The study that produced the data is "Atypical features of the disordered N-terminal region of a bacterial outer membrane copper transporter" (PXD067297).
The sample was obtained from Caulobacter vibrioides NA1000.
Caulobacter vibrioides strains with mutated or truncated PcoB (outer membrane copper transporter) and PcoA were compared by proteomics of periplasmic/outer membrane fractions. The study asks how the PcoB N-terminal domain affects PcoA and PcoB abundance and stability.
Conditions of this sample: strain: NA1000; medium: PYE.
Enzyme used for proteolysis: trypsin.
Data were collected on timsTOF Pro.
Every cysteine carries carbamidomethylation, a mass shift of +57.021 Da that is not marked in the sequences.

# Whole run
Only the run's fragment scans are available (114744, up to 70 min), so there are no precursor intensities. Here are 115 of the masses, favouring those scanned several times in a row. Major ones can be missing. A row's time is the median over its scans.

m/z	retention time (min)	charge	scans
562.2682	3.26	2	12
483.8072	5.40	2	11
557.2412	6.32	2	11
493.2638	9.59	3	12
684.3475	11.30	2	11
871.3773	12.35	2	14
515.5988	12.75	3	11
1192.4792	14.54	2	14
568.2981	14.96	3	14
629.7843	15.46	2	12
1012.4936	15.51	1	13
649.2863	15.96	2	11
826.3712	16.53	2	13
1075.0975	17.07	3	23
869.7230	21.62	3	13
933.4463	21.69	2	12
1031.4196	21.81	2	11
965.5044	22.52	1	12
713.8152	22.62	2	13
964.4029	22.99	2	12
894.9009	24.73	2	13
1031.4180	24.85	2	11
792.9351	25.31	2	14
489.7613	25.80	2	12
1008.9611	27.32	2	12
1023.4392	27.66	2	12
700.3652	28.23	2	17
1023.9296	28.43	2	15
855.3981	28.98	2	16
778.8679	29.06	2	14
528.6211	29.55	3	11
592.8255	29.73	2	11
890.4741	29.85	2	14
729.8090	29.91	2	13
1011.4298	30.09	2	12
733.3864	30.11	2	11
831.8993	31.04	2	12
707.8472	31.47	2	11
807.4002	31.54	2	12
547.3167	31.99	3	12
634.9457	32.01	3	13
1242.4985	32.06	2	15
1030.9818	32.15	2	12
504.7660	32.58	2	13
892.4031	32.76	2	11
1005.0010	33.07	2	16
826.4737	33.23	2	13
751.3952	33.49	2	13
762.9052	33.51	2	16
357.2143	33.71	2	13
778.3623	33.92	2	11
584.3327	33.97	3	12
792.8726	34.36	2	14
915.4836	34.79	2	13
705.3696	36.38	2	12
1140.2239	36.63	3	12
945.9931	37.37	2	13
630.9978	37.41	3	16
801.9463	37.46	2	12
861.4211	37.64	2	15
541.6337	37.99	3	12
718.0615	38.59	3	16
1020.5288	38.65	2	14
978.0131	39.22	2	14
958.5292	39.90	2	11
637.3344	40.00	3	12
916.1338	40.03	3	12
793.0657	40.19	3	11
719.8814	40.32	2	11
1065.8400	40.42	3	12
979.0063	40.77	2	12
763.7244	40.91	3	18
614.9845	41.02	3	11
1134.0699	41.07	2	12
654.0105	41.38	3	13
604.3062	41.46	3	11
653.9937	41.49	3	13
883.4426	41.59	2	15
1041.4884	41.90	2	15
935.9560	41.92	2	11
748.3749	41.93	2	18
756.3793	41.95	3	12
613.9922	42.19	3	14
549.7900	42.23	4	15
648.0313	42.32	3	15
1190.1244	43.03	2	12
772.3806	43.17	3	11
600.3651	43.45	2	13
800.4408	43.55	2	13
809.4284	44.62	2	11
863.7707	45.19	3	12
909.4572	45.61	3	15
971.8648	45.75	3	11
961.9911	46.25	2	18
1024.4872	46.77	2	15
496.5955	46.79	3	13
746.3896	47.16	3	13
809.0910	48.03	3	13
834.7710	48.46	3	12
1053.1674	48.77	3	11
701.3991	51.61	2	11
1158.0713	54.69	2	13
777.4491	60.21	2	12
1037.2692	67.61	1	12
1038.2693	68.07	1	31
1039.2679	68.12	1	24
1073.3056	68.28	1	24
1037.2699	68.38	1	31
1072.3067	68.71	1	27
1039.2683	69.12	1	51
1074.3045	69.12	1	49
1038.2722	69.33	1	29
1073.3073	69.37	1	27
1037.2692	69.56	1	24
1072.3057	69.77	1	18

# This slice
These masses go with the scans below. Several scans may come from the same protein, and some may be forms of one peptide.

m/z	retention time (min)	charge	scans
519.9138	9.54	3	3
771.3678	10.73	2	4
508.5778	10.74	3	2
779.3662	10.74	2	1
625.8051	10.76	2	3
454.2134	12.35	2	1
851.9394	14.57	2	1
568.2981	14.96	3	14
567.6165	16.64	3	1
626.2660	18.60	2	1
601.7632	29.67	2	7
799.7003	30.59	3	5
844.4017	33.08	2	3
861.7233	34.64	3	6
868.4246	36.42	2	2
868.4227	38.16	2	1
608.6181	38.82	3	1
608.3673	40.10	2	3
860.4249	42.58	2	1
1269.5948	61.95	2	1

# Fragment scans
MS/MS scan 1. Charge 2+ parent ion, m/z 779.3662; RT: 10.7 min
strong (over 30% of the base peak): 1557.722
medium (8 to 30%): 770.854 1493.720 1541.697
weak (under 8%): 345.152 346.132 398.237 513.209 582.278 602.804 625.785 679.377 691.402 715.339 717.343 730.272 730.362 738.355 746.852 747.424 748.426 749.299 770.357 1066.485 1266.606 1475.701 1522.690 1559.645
Peak annotations:
m/z 691.402: y6
m/z 715.339: y13 2+
m/z 748.426: y7
m/z 770.357: precursor-H2O 2+
m/z 770.854: precursor-NH3 2+
m/z 1266.606: y12
m/z 1557.722: precursor
Candidate peptides:
#1 QYAEGNM(+15.99)GHRPGPK - high, 90%

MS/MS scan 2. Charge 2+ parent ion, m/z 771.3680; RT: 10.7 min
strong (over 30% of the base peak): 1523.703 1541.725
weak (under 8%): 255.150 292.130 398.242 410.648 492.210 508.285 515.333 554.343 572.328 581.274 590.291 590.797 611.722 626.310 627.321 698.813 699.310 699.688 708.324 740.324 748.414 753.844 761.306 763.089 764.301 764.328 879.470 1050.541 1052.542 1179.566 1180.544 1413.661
Peak annotations:
m/z 292.130: b2
m/z 398.242: y4
m/z 492.210: b4
m/z 554.343: y5
m/z 581.274: y11-H2O 2+
m/z 590.291: y11 2+
m/z 590.797: y11 2+ 13C
m/z 698.813: y13-NH3 2+
m/z 699.310: y13-NH3 2+ 13C
m/z 748.414: y7
m/z 879.470: y8
m/z 1050.541: y10
m/z 1179.566: y11
m/z 1413.661: y13
m/z 1541.725: precursor
Candidate peptides:
#1 QYAEGNMGHRPGPK - high, 90%

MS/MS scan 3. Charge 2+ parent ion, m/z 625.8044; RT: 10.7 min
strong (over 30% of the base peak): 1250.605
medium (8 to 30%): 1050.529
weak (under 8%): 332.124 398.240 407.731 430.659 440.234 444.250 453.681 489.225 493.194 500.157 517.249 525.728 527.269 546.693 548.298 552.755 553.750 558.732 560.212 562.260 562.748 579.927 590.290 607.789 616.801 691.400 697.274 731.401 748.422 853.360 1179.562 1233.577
Relative to scan 2, the neutral mass is about 291.13 Da lighter. Recurring here: that scan's y4, y7, y10, y11 and y11 2+.
Peak annotations:
m/z 398.240: y4
m/z 440.234: y8 2+
m/z 517.249: y10-NH3 2+
m/z 552.755: b11 2+
m/z 560.212: b6
m/z 590.290: y11 2+
m/z 616.801: precursor-H2O 2+
m/z 691.400: y6
m/z 697.274: b7
m/z 731.401: y7-NH3
m/z 748.422: y7
m/z 853.360: b8
m/z 1050.529: y10
m/z 1179.562: y11
m/z 1250.605: precursor
Candidate peptides:
#1 AEGNMGHRPGPK - very high, 99%

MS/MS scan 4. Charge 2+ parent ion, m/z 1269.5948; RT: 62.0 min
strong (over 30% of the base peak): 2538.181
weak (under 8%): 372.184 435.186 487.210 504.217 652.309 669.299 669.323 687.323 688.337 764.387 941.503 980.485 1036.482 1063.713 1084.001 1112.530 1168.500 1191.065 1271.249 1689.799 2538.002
Peak annotations:
m/z 372.184: b5
m/z 487.210: b6
m/z 687.323: b8
m/z 764.387: y6
m/z 1084.001: y18 2+
Candidate peptides:
#1 SAGVGDTVYFGPEAEFFIFDDVR - low, 60%
#2 another sequence or form - low, 40%

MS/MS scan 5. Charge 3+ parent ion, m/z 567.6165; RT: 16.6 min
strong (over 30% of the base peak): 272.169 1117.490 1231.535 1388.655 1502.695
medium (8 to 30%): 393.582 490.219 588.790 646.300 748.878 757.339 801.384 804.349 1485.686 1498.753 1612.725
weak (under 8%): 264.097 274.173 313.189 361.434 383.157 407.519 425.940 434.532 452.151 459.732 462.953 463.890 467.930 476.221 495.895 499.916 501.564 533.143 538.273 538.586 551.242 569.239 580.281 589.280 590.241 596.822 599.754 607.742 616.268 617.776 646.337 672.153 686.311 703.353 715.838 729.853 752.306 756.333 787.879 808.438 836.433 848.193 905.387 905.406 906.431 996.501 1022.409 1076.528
Peak annotations:
m/z 272.169: y2
m/z 313.189: b3
m/z 538.273: y9 2+
m/z 580.281: y10-NH3 2+
m/z 588.790: y10 2+
m/z 646.300: y11 2+
m/z 686.311: y12-NH3 2+
m/z 801.384: y14 2+
m/z 1388.655: y12
m/z 1485.686: y13-NH3
m/z 1502.695: y13
Candidate peptides:
#1 VVNPDTGTPYNRDPR - very high, 99%

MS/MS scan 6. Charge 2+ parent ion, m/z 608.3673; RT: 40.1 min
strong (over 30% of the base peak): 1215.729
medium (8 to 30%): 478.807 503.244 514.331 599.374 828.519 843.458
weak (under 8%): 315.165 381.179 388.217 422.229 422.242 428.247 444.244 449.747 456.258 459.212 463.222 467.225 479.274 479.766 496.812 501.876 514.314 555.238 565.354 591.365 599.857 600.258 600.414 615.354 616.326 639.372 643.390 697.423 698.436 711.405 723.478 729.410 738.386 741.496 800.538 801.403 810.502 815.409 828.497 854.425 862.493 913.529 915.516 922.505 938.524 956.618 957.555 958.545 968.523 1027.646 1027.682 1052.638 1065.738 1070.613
Peak annotations:
m/z 315.165: int(AKD)
m/z 388.217: b4
m/z 422.229: b8 2+
m/z 428.247: int(AKDI)
m/z 478.807: y8 2+
m/z 503.244: b5
m/z 514.331: y9 2+
m/z 599.857: precursor-NH3 2+
m/z 600.414: y5
m/z 616.326: b6
m/z 711.405: b7-H2O
m/z 729.410: b7
m/z 810.502: y7-H2O
m/z 828.519: y7
m/z 843.458: b8
m/z 938.524: b9-H2O
m/z 956.618: y8
m/z 1027.646: y9
m/z 1215.729: precursor
Candidate peptides:
#1 STAKDILNLIK - very high, 99%

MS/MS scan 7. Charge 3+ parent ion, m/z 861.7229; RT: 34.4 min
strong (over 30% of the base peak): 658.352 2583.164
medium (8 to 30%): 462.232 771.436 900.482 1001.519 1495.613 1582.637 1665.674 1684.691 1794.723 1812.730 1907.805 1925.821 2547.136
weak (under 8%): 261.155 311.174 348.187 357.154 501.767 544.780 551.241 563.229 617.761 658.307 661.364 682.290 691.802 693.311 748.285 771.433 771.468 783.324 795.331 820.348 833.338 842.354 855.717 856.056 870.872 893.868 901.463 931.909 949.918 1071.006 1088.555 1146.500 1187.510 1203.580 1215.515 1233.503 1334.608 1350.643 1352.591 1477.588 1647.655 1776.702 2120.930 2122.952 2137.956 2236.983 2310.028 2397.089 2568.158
Peak annotations:
m/z 261.155: y2
m/z 348.187: y3
m/z 357.154: b3-H2O
m/z 462.232: y4
m/z 544.780: y10 2+
m/z 658.352: y6
m/z 771.436: y7
m/z 795.331: b7
m/z 833.338: b15-H2O 2+
m/z 842.354: b15 2+
m/z 855.717: precursor-H2O 3+
m/z 856.056: precursor-NH3 3+
m/z 900.482: y8
m/z 1001.519: y9
m/z 1088.555: y10
m/z 1146.500: b10
m/z 1203.580: y11
m/z 1215.515: b11-H2O
m/z 1233.503: b11
m/z 1350.643: y12
m/z 1477.588: b13-H2O
m/z 1495.613: b13
m/z 1582.637: b14
m/z 1665.674: b15-H2O
m/z 1794.723: b16-H2O
m/z 1812.730: b16
m/z 1907.805: b17-H2O
m/z 1925.821: b17
m/z 2120.930: y19-NH3
m/z 2137.956: y19
m/z 2310.028: y21
m/z 2397.089: y22
m/z 2583.164: precursor
Candidate peptides:
#1 WSTAPHDTSYSFDSTELPVNSNK - very high, 99%

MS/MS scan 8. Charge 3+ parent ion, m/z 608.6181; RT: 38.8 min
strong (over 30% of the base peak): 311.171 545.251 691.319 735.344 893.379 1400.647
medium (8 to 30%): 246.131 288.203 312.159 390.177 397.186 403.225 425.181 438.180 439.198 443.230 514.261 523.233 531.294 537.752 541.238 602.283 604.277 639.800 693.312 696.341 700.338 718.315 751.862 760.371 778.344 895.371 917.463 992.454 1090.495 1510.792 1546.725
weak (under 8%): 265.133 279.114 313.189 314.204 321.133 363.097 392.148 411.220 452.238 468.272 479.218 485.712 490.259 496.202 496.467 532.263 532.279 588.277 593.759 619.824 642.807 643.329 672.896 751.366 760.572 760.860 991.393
Peak annotations:
m/z 288.203: y2
m/z 311.171: int(PVN)
m/z 363.097: int(DSC)
m/z 397.186: a4
m/z 403.225: y3
m/z 425.181: b4
m/z 438.180: y7-H2O 2+
m/z 514.261: y4-NH3
m/z 531.294: y4
m/z 545.251: y9 2+
m/z 593.759: y10-NH3 2+
m/z 602.283: y10 2+
m/z 642.807: y11-H2O 2+
m/z 691.319: y5
m/z 700.338: y12 2+
m/z 718.315: b7-NH3
m/z 735.344: b7
m/z 778.344: y6
m/z 893.379: y7
m/z 992.454: y8
m/z 1546.725: y13
Candidate peptides:
#1 GGYFPVNPVDSCQDLR - very high, 99%

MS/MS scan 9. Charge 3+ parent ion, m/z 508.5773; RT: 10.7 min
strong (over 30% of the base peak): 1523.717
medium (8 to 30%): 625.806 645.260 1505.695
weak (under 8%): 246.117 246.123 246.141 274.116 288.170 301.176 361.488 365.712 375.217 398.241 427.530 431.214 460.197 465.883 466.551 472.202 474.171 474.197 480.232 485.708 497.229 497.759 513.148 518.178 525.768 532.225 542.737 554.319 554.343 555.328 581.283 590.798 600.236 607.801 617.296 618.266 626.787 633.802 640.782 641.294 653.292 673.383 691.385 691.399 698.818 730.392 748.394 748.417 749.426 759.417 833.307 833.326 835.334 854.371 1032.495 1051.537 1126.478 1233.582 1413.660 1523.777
Peak annotations: no assignments
Candidate peptides: no reliable match

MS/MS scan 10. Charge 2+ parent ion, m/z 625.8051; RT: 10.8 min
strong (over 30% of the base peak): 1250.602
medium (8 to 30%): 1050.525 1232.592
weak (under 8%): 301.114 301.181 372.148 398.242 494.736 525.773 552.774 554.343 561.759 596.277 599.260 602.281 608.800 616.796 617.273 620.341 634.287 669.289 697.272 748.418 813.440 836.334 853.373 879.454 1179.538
The same precursor as scan 3 and at about the same time. Recurring here: that scan's b7, b8, y4, y7 and y10.
Peak annotations:
m/z 301.114: int(EGN)
m/z 301.181: y3
m/z 372.148: b4
m/z 398.242: y4
m/z 525.773: y10 2+
m/z 554.343: y5
m/z 616.796: precursor-H2O 2+
m/z 697.272: b7
m/z 748.418: y7
m/z 836.334: b8-NH3
m/z 853.373: b8
m/z 879.454: y8
m/z 1050.525: y10
m/z 1250.602: precursor
Candidate peptides:
#1 AEGNMGHRPGPK - very high, 99%

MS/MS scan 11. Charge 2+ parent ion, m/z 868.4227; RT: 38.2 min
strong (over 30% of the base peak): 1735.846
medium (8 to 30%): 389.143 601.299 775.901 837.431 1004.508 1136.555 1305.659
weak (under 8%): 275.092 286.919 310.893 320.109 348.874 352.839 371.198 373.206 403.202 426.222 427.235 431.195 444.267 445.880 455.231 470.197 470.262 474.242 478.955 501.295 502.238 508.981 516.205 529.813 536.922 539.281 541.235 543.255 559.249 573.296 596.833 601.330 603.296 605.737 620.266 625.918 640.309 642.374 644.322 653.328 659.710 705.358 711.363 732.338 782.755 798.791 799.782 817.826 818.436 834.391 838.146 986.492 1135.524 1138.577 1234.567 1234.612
Peak annotations:
m/z 373.206: y3
m/z 403.202: a4
m/z 431.195: b4
m/z 474.242: y8 2+
m/z 501.295: y4
m/z 601.299: b6
m/z 644.322: y12-H2O 2+
m/z 653.328: y12 2+
m/z 705.358: y6
m/z 732.338: b7
m/z 818.436: y7
m/z 986.492: y9-H2O
m/z 1004.508: y9
m/z 1234.612: y11
m/z 1305.659: y12
m/z 1735.846: precursor
Candidate peptides:
#1 GEMLAVMGELGM(+15.99)KPEK - very high, 99%

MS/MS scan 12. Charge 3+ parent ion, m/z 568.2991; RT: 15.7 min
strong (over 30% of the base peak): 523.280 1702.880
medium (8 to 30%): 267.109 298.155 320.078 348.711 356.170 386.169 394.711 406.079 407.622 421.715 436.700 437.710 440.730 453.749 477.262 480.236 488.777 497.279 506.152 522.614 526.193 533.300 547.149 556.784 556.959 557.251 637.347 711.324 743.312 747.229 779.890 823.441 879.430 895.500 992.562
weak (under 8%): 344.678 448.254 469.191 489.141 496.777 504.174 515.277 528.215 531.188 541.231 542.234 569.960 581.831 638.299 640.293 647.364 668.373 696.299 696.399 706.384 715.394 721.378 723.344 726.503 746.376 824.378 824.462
Peak annotations:
m/z 348.711: y6 2+
m/z 356.170: b6 2+
m/z 448.254: y8 2+
m/z 496.777: y9 2+
m/z 522.614: y14 3+
m/z 541.231: b4
m/z 581.831: y11 2+
m/z 637.347: y12-H2O 2+
m/z 640.293: b5
m/z 696.399: y6
m/z 711.324: b6
m/z 824.462: y7
m/z 879.430: b8
m/z 895.500: y8
m/z 992.562: y9
m/z 1702.880: precursor
Candidate peptides:
#1 HHHEVAPAQHELGLK - high, 90%

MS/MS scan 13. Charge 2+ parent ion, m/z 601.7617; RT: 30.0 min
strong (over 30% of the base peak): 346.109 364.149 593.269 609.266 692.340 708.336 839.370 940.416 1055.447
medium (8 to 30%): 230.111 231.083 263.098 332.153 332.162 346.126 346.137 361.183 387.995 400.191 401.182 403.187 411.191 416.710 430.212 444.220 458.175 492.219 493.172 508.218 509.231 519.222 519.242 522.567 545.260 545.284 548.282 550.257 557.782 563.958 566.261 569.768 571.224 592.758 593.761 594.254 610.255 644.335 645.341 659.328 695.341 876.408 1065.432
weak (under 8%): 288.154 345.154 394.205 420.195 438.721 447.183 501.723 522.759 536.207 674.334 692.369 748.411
Peak annotations:
m/z 263.098: b2
m/z 332.162: int(VTM)
m/z 346.137: b3-H2O
m/z 361.183: y3
m/z 364.149: b3
m/z 411.191: y7-H2O 2+
m/z 420.195: y7 2+
m/z 447.183: b4-CH4SO
m/z 492.219: y4
m/z 493.172: b4-H2O
m/z 519.222: y9-H2O 2+
m/z 592.758: precursor-H2O 2+
m/z 593.269: y5
m/z 610.255: b5
m/z 674.334: y6-H2O
m/z 692.340: y6
m/z 839.370: y7
m/z 940.416: y8
m/z 1055.447: y9
Candidate peptides:
#1 FDTM(+15.99)VTMADR - moderate, 70%
#2 FDTMVTM(+15.99)ADR - very low, 30%
Localization is not certain.

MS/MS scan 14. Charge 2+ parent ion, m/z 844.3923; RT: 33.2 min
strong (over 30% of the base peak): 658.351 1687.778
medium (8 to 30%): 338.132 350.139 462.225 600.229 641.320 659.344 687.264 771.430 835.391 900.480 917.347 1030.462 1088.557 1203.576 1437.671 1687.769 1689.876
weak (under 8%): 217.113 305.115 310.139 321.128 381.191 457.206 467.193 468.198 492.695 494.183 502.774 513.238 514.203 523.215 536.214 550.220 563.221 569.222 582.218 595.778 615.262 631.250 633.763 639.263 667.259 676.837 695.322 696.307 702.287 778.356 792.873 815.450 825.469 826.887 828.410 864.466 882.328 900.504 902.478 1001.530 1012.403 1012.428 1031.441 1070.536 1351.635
Against scan 7, the neutral mass is about 895.38 Da lighter. Recurring here: that scan's y4, y6, y7, y8, y9, y10 and y11. Moved by the same mass: that scan's b11 to 338.132 (b3 here), b13 to 600.229 (b5 here), b14 to 687.264 (b6 here), b16 to 917.347 (b8 here).
Peak annotations:
m/z 310.139: a3
m/z 338.132: b3
m/z 462.225: y4
m/z 467.193: b4-H2O
m/z 582.218: b5-H2O
m/z 600.229: b5
m/z 641.320: y6-NH3
m/z 658.351: y6
m/z 687.264: b6
m/z 771.430: y7
m/z 835.391: precursor-H2O 2+
m/z 900.480: y8
m/z 917.347: b8
m/z 1001.530: y9
m/z 1012.428: b9-H2O
m/z 1070.536: y10-H2O
m/z 1088.557: y10
m/z 1203.576: y11
m/z 1437.671: y13
m/z 1687.778: precursor
Candidate peptides:
#1 SYSFDSTELPVNSNK - very high, 99%

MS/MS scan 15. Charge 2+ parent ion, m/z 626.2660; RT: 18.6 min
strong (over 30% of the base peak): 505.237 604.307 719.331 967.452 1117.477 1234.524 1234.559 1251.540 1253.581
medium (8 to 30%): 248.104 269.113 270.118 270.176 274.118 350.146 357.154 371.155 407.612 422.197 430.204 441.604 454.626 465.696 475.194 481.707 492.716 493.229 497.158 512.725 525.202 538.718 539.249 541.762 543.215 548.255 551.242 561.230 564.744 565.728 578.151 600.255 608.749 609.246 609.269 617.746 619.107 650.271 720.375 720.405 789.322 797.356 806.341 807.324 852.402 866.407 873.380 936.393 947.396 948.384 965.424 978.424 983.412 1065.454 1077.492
Peak annotations:
m/z 269.113: y2
m/z 274.118: b2
m/z 357.154: b3-H2O
m/z 564.744: b10-H2O 2+
m/z 617.746: precursor-NH3 2+
m/z 806.341: y7
m/z 965.424: b9-H2O
m/z 978.424: y9
m/z 983.412: b9
m/z 1065.454: y10
Candidate peptides:
#1 WSTAPHDTSYS - low, 45%
#2 another sequence or form - low, 55%

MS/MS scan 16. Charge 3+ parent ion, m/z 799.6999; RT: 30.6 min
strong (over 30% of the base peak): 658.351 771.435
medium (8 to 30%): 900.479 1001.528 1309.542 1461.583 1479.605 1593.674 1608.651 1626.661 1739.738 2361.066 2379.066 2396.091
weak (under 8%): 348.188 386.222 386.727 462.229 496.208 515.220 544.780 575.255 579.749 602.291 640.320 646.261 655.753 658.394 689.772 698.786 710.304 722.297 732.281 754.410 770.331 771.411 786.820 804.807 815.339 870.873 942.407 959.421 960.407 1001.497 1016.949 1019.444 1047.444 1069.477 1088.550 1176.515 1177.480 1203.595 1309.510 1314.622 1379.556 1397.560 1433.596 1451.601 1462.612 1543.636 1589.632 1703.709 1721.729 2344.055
Against scan 7, this peptide measures about 186.07 Da lighter. Shared peaks include that scan's y4, y6, y7, y8, y9, y10, y10 2+ and y11. Moved by the same mass: scan 7's b11 to 1047.444 (b10 here), b13 to 1309.542 (b12 here), b16 to 1626.661 (b15 here), b17 to 1739.738 (b16 here).
Peak annotations:
m/z 348.188: y3
m/z 386.222: y7 2+
m/z 462.229: y4
m/z 515.220: b10-H2O 2+
m/z 544.780: y10 2+
m/z 602.291: y11 2+
m/z 646.261: b12-H2O 2+
m/z 658.351: y6
m/z 689.772: b13-H2O 2+
m/z 698.786: b13 2+
m/z 710.304: b7
m/z 754.410: y7-NH3
m/z 771.435: y7
m/z 900.479: y8
m/z 942.407: b9-H2O
m/z 959.421: b18-H2O 2+
m/z 960.407: b9
m/z 1001.528: y9
m/z 1016.949: b19-NH3 2+
m/z 1019.444: a10
m/z 1047.444: b10
m/z 1069.477: y19 2+
m/z 1088.550: y10
m/z 1176.515: b11-H2O
m/z 1203.595: y11
m/z 1309.542: b12
m/z 1479.605: b14-H2O
m/z 1608.651: b15-H2O
m/z 1626.661: b15
m/z 1721.729: b16-H2O
m/z 1739.738: b16
Candidate peptides:
#1 STAPHDTSYSFDSTELPVNSNK - very high, 99%

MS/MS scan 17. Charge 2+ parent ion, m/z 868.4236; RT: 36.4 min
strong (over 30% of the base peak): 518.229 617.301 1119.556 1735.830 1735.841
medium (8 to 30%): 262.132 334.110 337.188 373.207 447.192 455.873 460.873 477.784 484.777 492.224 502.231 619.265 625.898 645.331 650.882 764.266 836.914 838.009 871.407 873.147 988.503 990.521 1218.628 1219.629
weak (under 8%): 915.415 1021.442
Peak annotations:
m/z 334.110: b3
m/z 373.207: y3
m/z 447.192: b4
m/z 518.229: b5
m/z 617.301: b6
m/z 645.331: y12 2+
m/z 988.503: y9
m/z 1119.556: y10
m/z 1218.628: y11
m/z 1219.629: y11 13C
m/z 1735.841: precursor
Candidate peptides:
#1 GEM(+15.99)LAVMGELGMKPEK - high, 90%

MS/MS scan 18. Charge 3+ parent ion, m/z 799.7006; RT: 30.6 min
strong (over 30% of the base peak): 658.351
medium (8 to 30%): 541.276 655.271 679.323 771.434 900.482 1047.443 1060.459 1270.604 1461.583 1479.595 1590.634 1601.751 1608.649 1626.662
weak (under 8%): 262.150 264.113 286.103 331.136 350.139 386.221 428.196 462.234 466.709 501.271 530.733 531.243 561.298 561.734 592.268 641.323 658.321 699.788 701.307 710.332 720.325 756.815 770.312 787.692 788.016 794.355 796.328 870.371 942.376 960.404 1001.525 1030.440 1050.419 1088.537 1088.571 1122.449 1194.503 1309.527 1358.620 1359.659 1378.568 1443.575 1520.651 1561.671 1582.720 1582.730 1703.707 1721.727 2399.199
The same precursor as scan 16 and at about the same time. Shared peaks include that scan's b12, b15, y4, y6, y7, y7 2+, y8 and y9.
Peak annotations:
m/z 386.221: y7 2+
m/z 462.234: y4
m/z 501.271: y9 2+
m/z 561.298: y5
m/z 641.323: y6-NH3
m/z 655.271: b12 2+
m/z 658.351: y6
m/z 710.332: y13-H2O 2+
m/z 771.434: y7
m/z 870.371: b16 2+
m/z 900.482: y8
m/z 960.404: b9
m/z 1001.525: y9
m/z 1047.443: b10
m/z 1060.459: b20-NH3 2+
m/z 1194.503: b11
m/z 1309.527: b12
m/z 1378.568: b13-H2O
m/z 1479.595: b14-H2O
m/z 1582.730: y14-H2O
m/z 1608.649: b15-H2O
m/z 1626.662: b15
m/z 1721.727: b16-H2O
Candidate peptides:
#1 STAPHDTSYSFDSTELPVNSNK - high, 90%

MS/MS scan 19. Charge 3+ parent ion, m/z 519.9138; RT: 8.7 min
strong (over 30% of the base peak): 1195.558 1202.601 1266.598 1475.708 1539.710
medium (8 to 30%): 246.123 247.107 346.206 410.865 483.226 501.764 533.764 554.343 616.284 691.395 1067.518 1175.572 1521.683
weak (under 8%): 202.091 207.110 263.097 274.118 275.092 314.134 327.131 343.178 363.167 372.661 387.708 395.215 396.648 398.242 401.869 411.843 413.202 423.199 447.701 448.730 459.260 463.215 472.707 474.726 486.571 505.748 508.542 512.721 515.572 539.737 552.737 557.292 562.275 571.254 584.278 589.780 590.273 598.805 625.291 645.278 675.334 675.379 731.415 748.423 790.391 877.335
Same neutral mass as scan 1, at another charge, but 2 min earlier. Recurring here: scan 1's y6, y7 and y12.
Peak annotations:
m/z 274.118: b2-H2O
m/z 346.206: y6 2+
m/z 363.167: b3
m/z 398.242: y4
m/z 501.764: y10-CH4SO 2+
m/z 533.764: y10 2+
m/z 554.343: y5
m/z 589.780: y11-NH3 2+
m/z 625.291: y12-NH3 2+
m/z 691.395: y6
m/z 748.423: y7
m/z 1195.558: y11
m/z 1202.601: y12-CH4SO
m/z 1266.598: y12
Candidate peptides:
#1 QYAEGNM(+15.99)GHRPGPK - very high, 99%

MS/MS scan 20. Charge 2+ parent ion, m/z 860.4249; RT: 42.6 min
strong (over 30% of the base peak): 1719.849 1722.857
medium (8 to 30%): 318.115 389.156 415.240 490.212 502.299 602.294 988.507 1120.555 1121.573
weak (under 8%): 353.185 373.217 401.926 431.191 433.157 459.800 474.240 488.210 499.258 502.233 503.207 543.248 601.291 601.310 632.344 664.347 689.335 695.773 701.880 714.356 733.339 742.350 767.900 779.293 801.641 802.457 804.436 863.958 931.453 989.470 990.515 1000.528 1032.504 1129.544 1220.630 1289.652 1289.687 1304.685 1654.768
Against scan 11, the neutral mass is about 16.00 Da lighter. Shared peaks include scan 11's b4 and b6. Moved by the same mass: scan 11's y7 to 802.457, y9 to 988.507, y12 to 1289.652.
Peak annotations:
m/z 318.115: b3
m/z 431.191: b4
m/z 474.240: a5
m/z 502.233: b5
m/z 601.310: b6
m/z 632.344: y5
m/z 701.880: y13 2+
m/z 802.457: y7
m/z 988.507: y9
m/z 1289.652: y12
m/z 1719.849: precursor
Candidate peptides:
#1 GEMLAVMGELGMKPEK - high, 90%

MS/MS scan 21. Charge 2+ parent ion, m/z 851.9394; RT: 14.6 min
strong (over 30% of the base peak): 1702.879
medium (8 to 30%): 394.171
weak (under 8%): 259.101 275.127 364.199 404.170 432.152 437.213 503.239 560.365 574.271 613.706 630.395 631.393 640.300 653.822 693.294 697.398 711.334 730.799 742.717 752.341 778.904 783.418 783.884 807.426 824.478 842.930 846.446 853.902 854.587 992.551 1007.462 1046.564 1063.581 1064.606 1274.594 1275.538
The same neutral mass as scan 12, at another charge. Shared peaks include scan 12's b5, b6, y7 and y9.
Peak annotations:
m/z 275.127: b2
m/z 394.171: b3-H2O
m/z 404.170: int(HHE)
m/z 503.239: int(HHEV)
m/z 640.300: b5
m/z 711.334: b6
m/z 778.904: b14 2+
m/z 783.418: y14 2+
m/z 807.426: y7-NH3
m/z 824.478: y7
m/z 842.930: precursor-H2O 2+
m/z 992.551: y9
m/z 1007.462: b9
m/z 1046.564: y10-NH3
m/z 1063.581: y10
m/z 1702.879: precursor
Candidate peptides:
#1 HHHEVAPAQHELGLK - very high, 99%

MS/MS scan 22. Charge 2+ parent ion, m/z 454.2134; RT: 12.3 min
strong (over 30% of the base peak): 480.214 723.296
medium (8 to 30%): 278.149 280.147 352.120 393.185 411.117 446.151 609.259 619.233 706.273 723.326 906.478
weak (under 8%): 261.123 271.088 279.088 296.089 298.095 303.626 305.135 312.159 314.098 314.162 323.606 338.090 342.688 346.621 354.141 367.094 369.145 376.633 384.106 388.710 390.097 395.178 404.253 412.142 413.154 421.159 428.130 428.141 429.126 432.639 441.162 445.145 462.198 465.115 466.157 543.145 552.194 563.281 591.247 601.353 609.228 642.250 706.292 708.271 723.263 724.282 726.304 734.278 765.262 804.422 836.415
Peak annotations:
m/z 261.123: y2-NH3
m/z 278.149: y2
m/z 305.135: y5 2+
m/z 393.185: y3
m/z 446.151: int(NESD)
m/z 462.198: y4-H2O
m/z 480.214: y4
m/z 591.247: y5-H2O
m/z 609.259: y5
m/z 706.273: y6-NH3
m/z 723.296: y6
Candidate peptides:
#1 AINESDMK - very high, 99%

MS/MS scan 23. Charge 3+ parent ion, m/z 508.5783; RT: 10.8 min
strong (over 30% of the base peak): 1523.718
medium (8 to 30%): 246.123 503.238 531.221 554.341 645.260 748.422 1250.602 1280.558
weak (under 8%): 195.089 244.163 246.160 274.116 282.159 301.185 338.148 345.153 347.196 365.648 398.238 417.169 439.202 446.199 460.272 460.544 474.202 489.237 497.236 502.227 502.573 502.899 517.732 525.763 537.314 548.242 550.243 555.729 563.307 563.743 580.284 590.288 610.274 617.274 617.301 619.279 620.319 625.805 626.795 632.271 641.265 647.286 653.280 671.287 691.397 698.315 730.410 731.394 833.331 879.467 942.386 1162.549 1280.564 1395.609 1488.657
Peak annotations: no assignments
Candidate peptides: unassigned

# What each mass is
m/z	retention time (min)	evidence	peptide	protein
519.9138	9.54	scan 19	QYAEGNM(+15.99)GHRPGPK	glnA
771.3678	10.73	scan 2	QYAEGNMGHRPGPK	glnA
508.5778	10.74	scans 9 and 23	unknown	-
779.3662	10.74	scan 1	QYAEGNM(+15.99)GHRPGPK	glnA
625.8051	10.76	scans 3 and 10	AEGNMGHRPGPK	glnA
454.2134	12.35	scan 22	AINESDMK	glnA
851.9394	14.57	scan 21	HHHEVAPAQHELGLK	glnA
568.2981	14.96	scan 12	HHHEVAPAQHELGLK	glnA
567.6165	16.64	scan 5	VVNPDTGTPYNRDPR	glnA
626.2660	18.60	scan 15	WSTAPHDTSYS (only a guess)	glnA, if the peptide is right
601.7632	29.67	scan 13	FDTM(+15.99)VTMADR (site uncertain)	glnA
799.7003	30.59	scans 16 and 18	STAPHDTSYSFDSTELPVNSNK	glnA
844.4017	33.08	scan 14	SYSFDSTELPVNSNK	glnA
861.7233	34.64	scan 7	WSTAPHDTSYSFDSTELPVNSNK	glnA
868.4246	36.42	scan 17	GEM(+15.99)LAVMGELGMKPEK	glnA
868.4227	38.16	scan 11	GEMLAVMGELGM(+15.99)KPEK	glnA
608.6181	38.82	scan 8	GGYFPVNPVDSCQDLR	glnA
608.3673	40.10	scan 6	STAKDILNLIK	glnA
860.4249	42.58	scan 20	GEMLAVMGELGMKPEK	glnA
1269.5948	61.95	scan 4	SAGVGDTVYFGPEAEFFIFDDVR (uncertain)	glnA, if the peptide is right

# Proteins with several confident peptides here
- Scans 1, 2, 3, 5, 6, 7, 8, 10, 11, 12, 13, 14, 16, 17, 18, 19, 20, 21 and 22: 12 peptides of Glutamine synthetase (glnA, A0A0H3C9D7). These scans cover residues 2-12, 61-68, 93-107 and 142-235 of its 469 residues. Scans 4 and 15 may belong here too.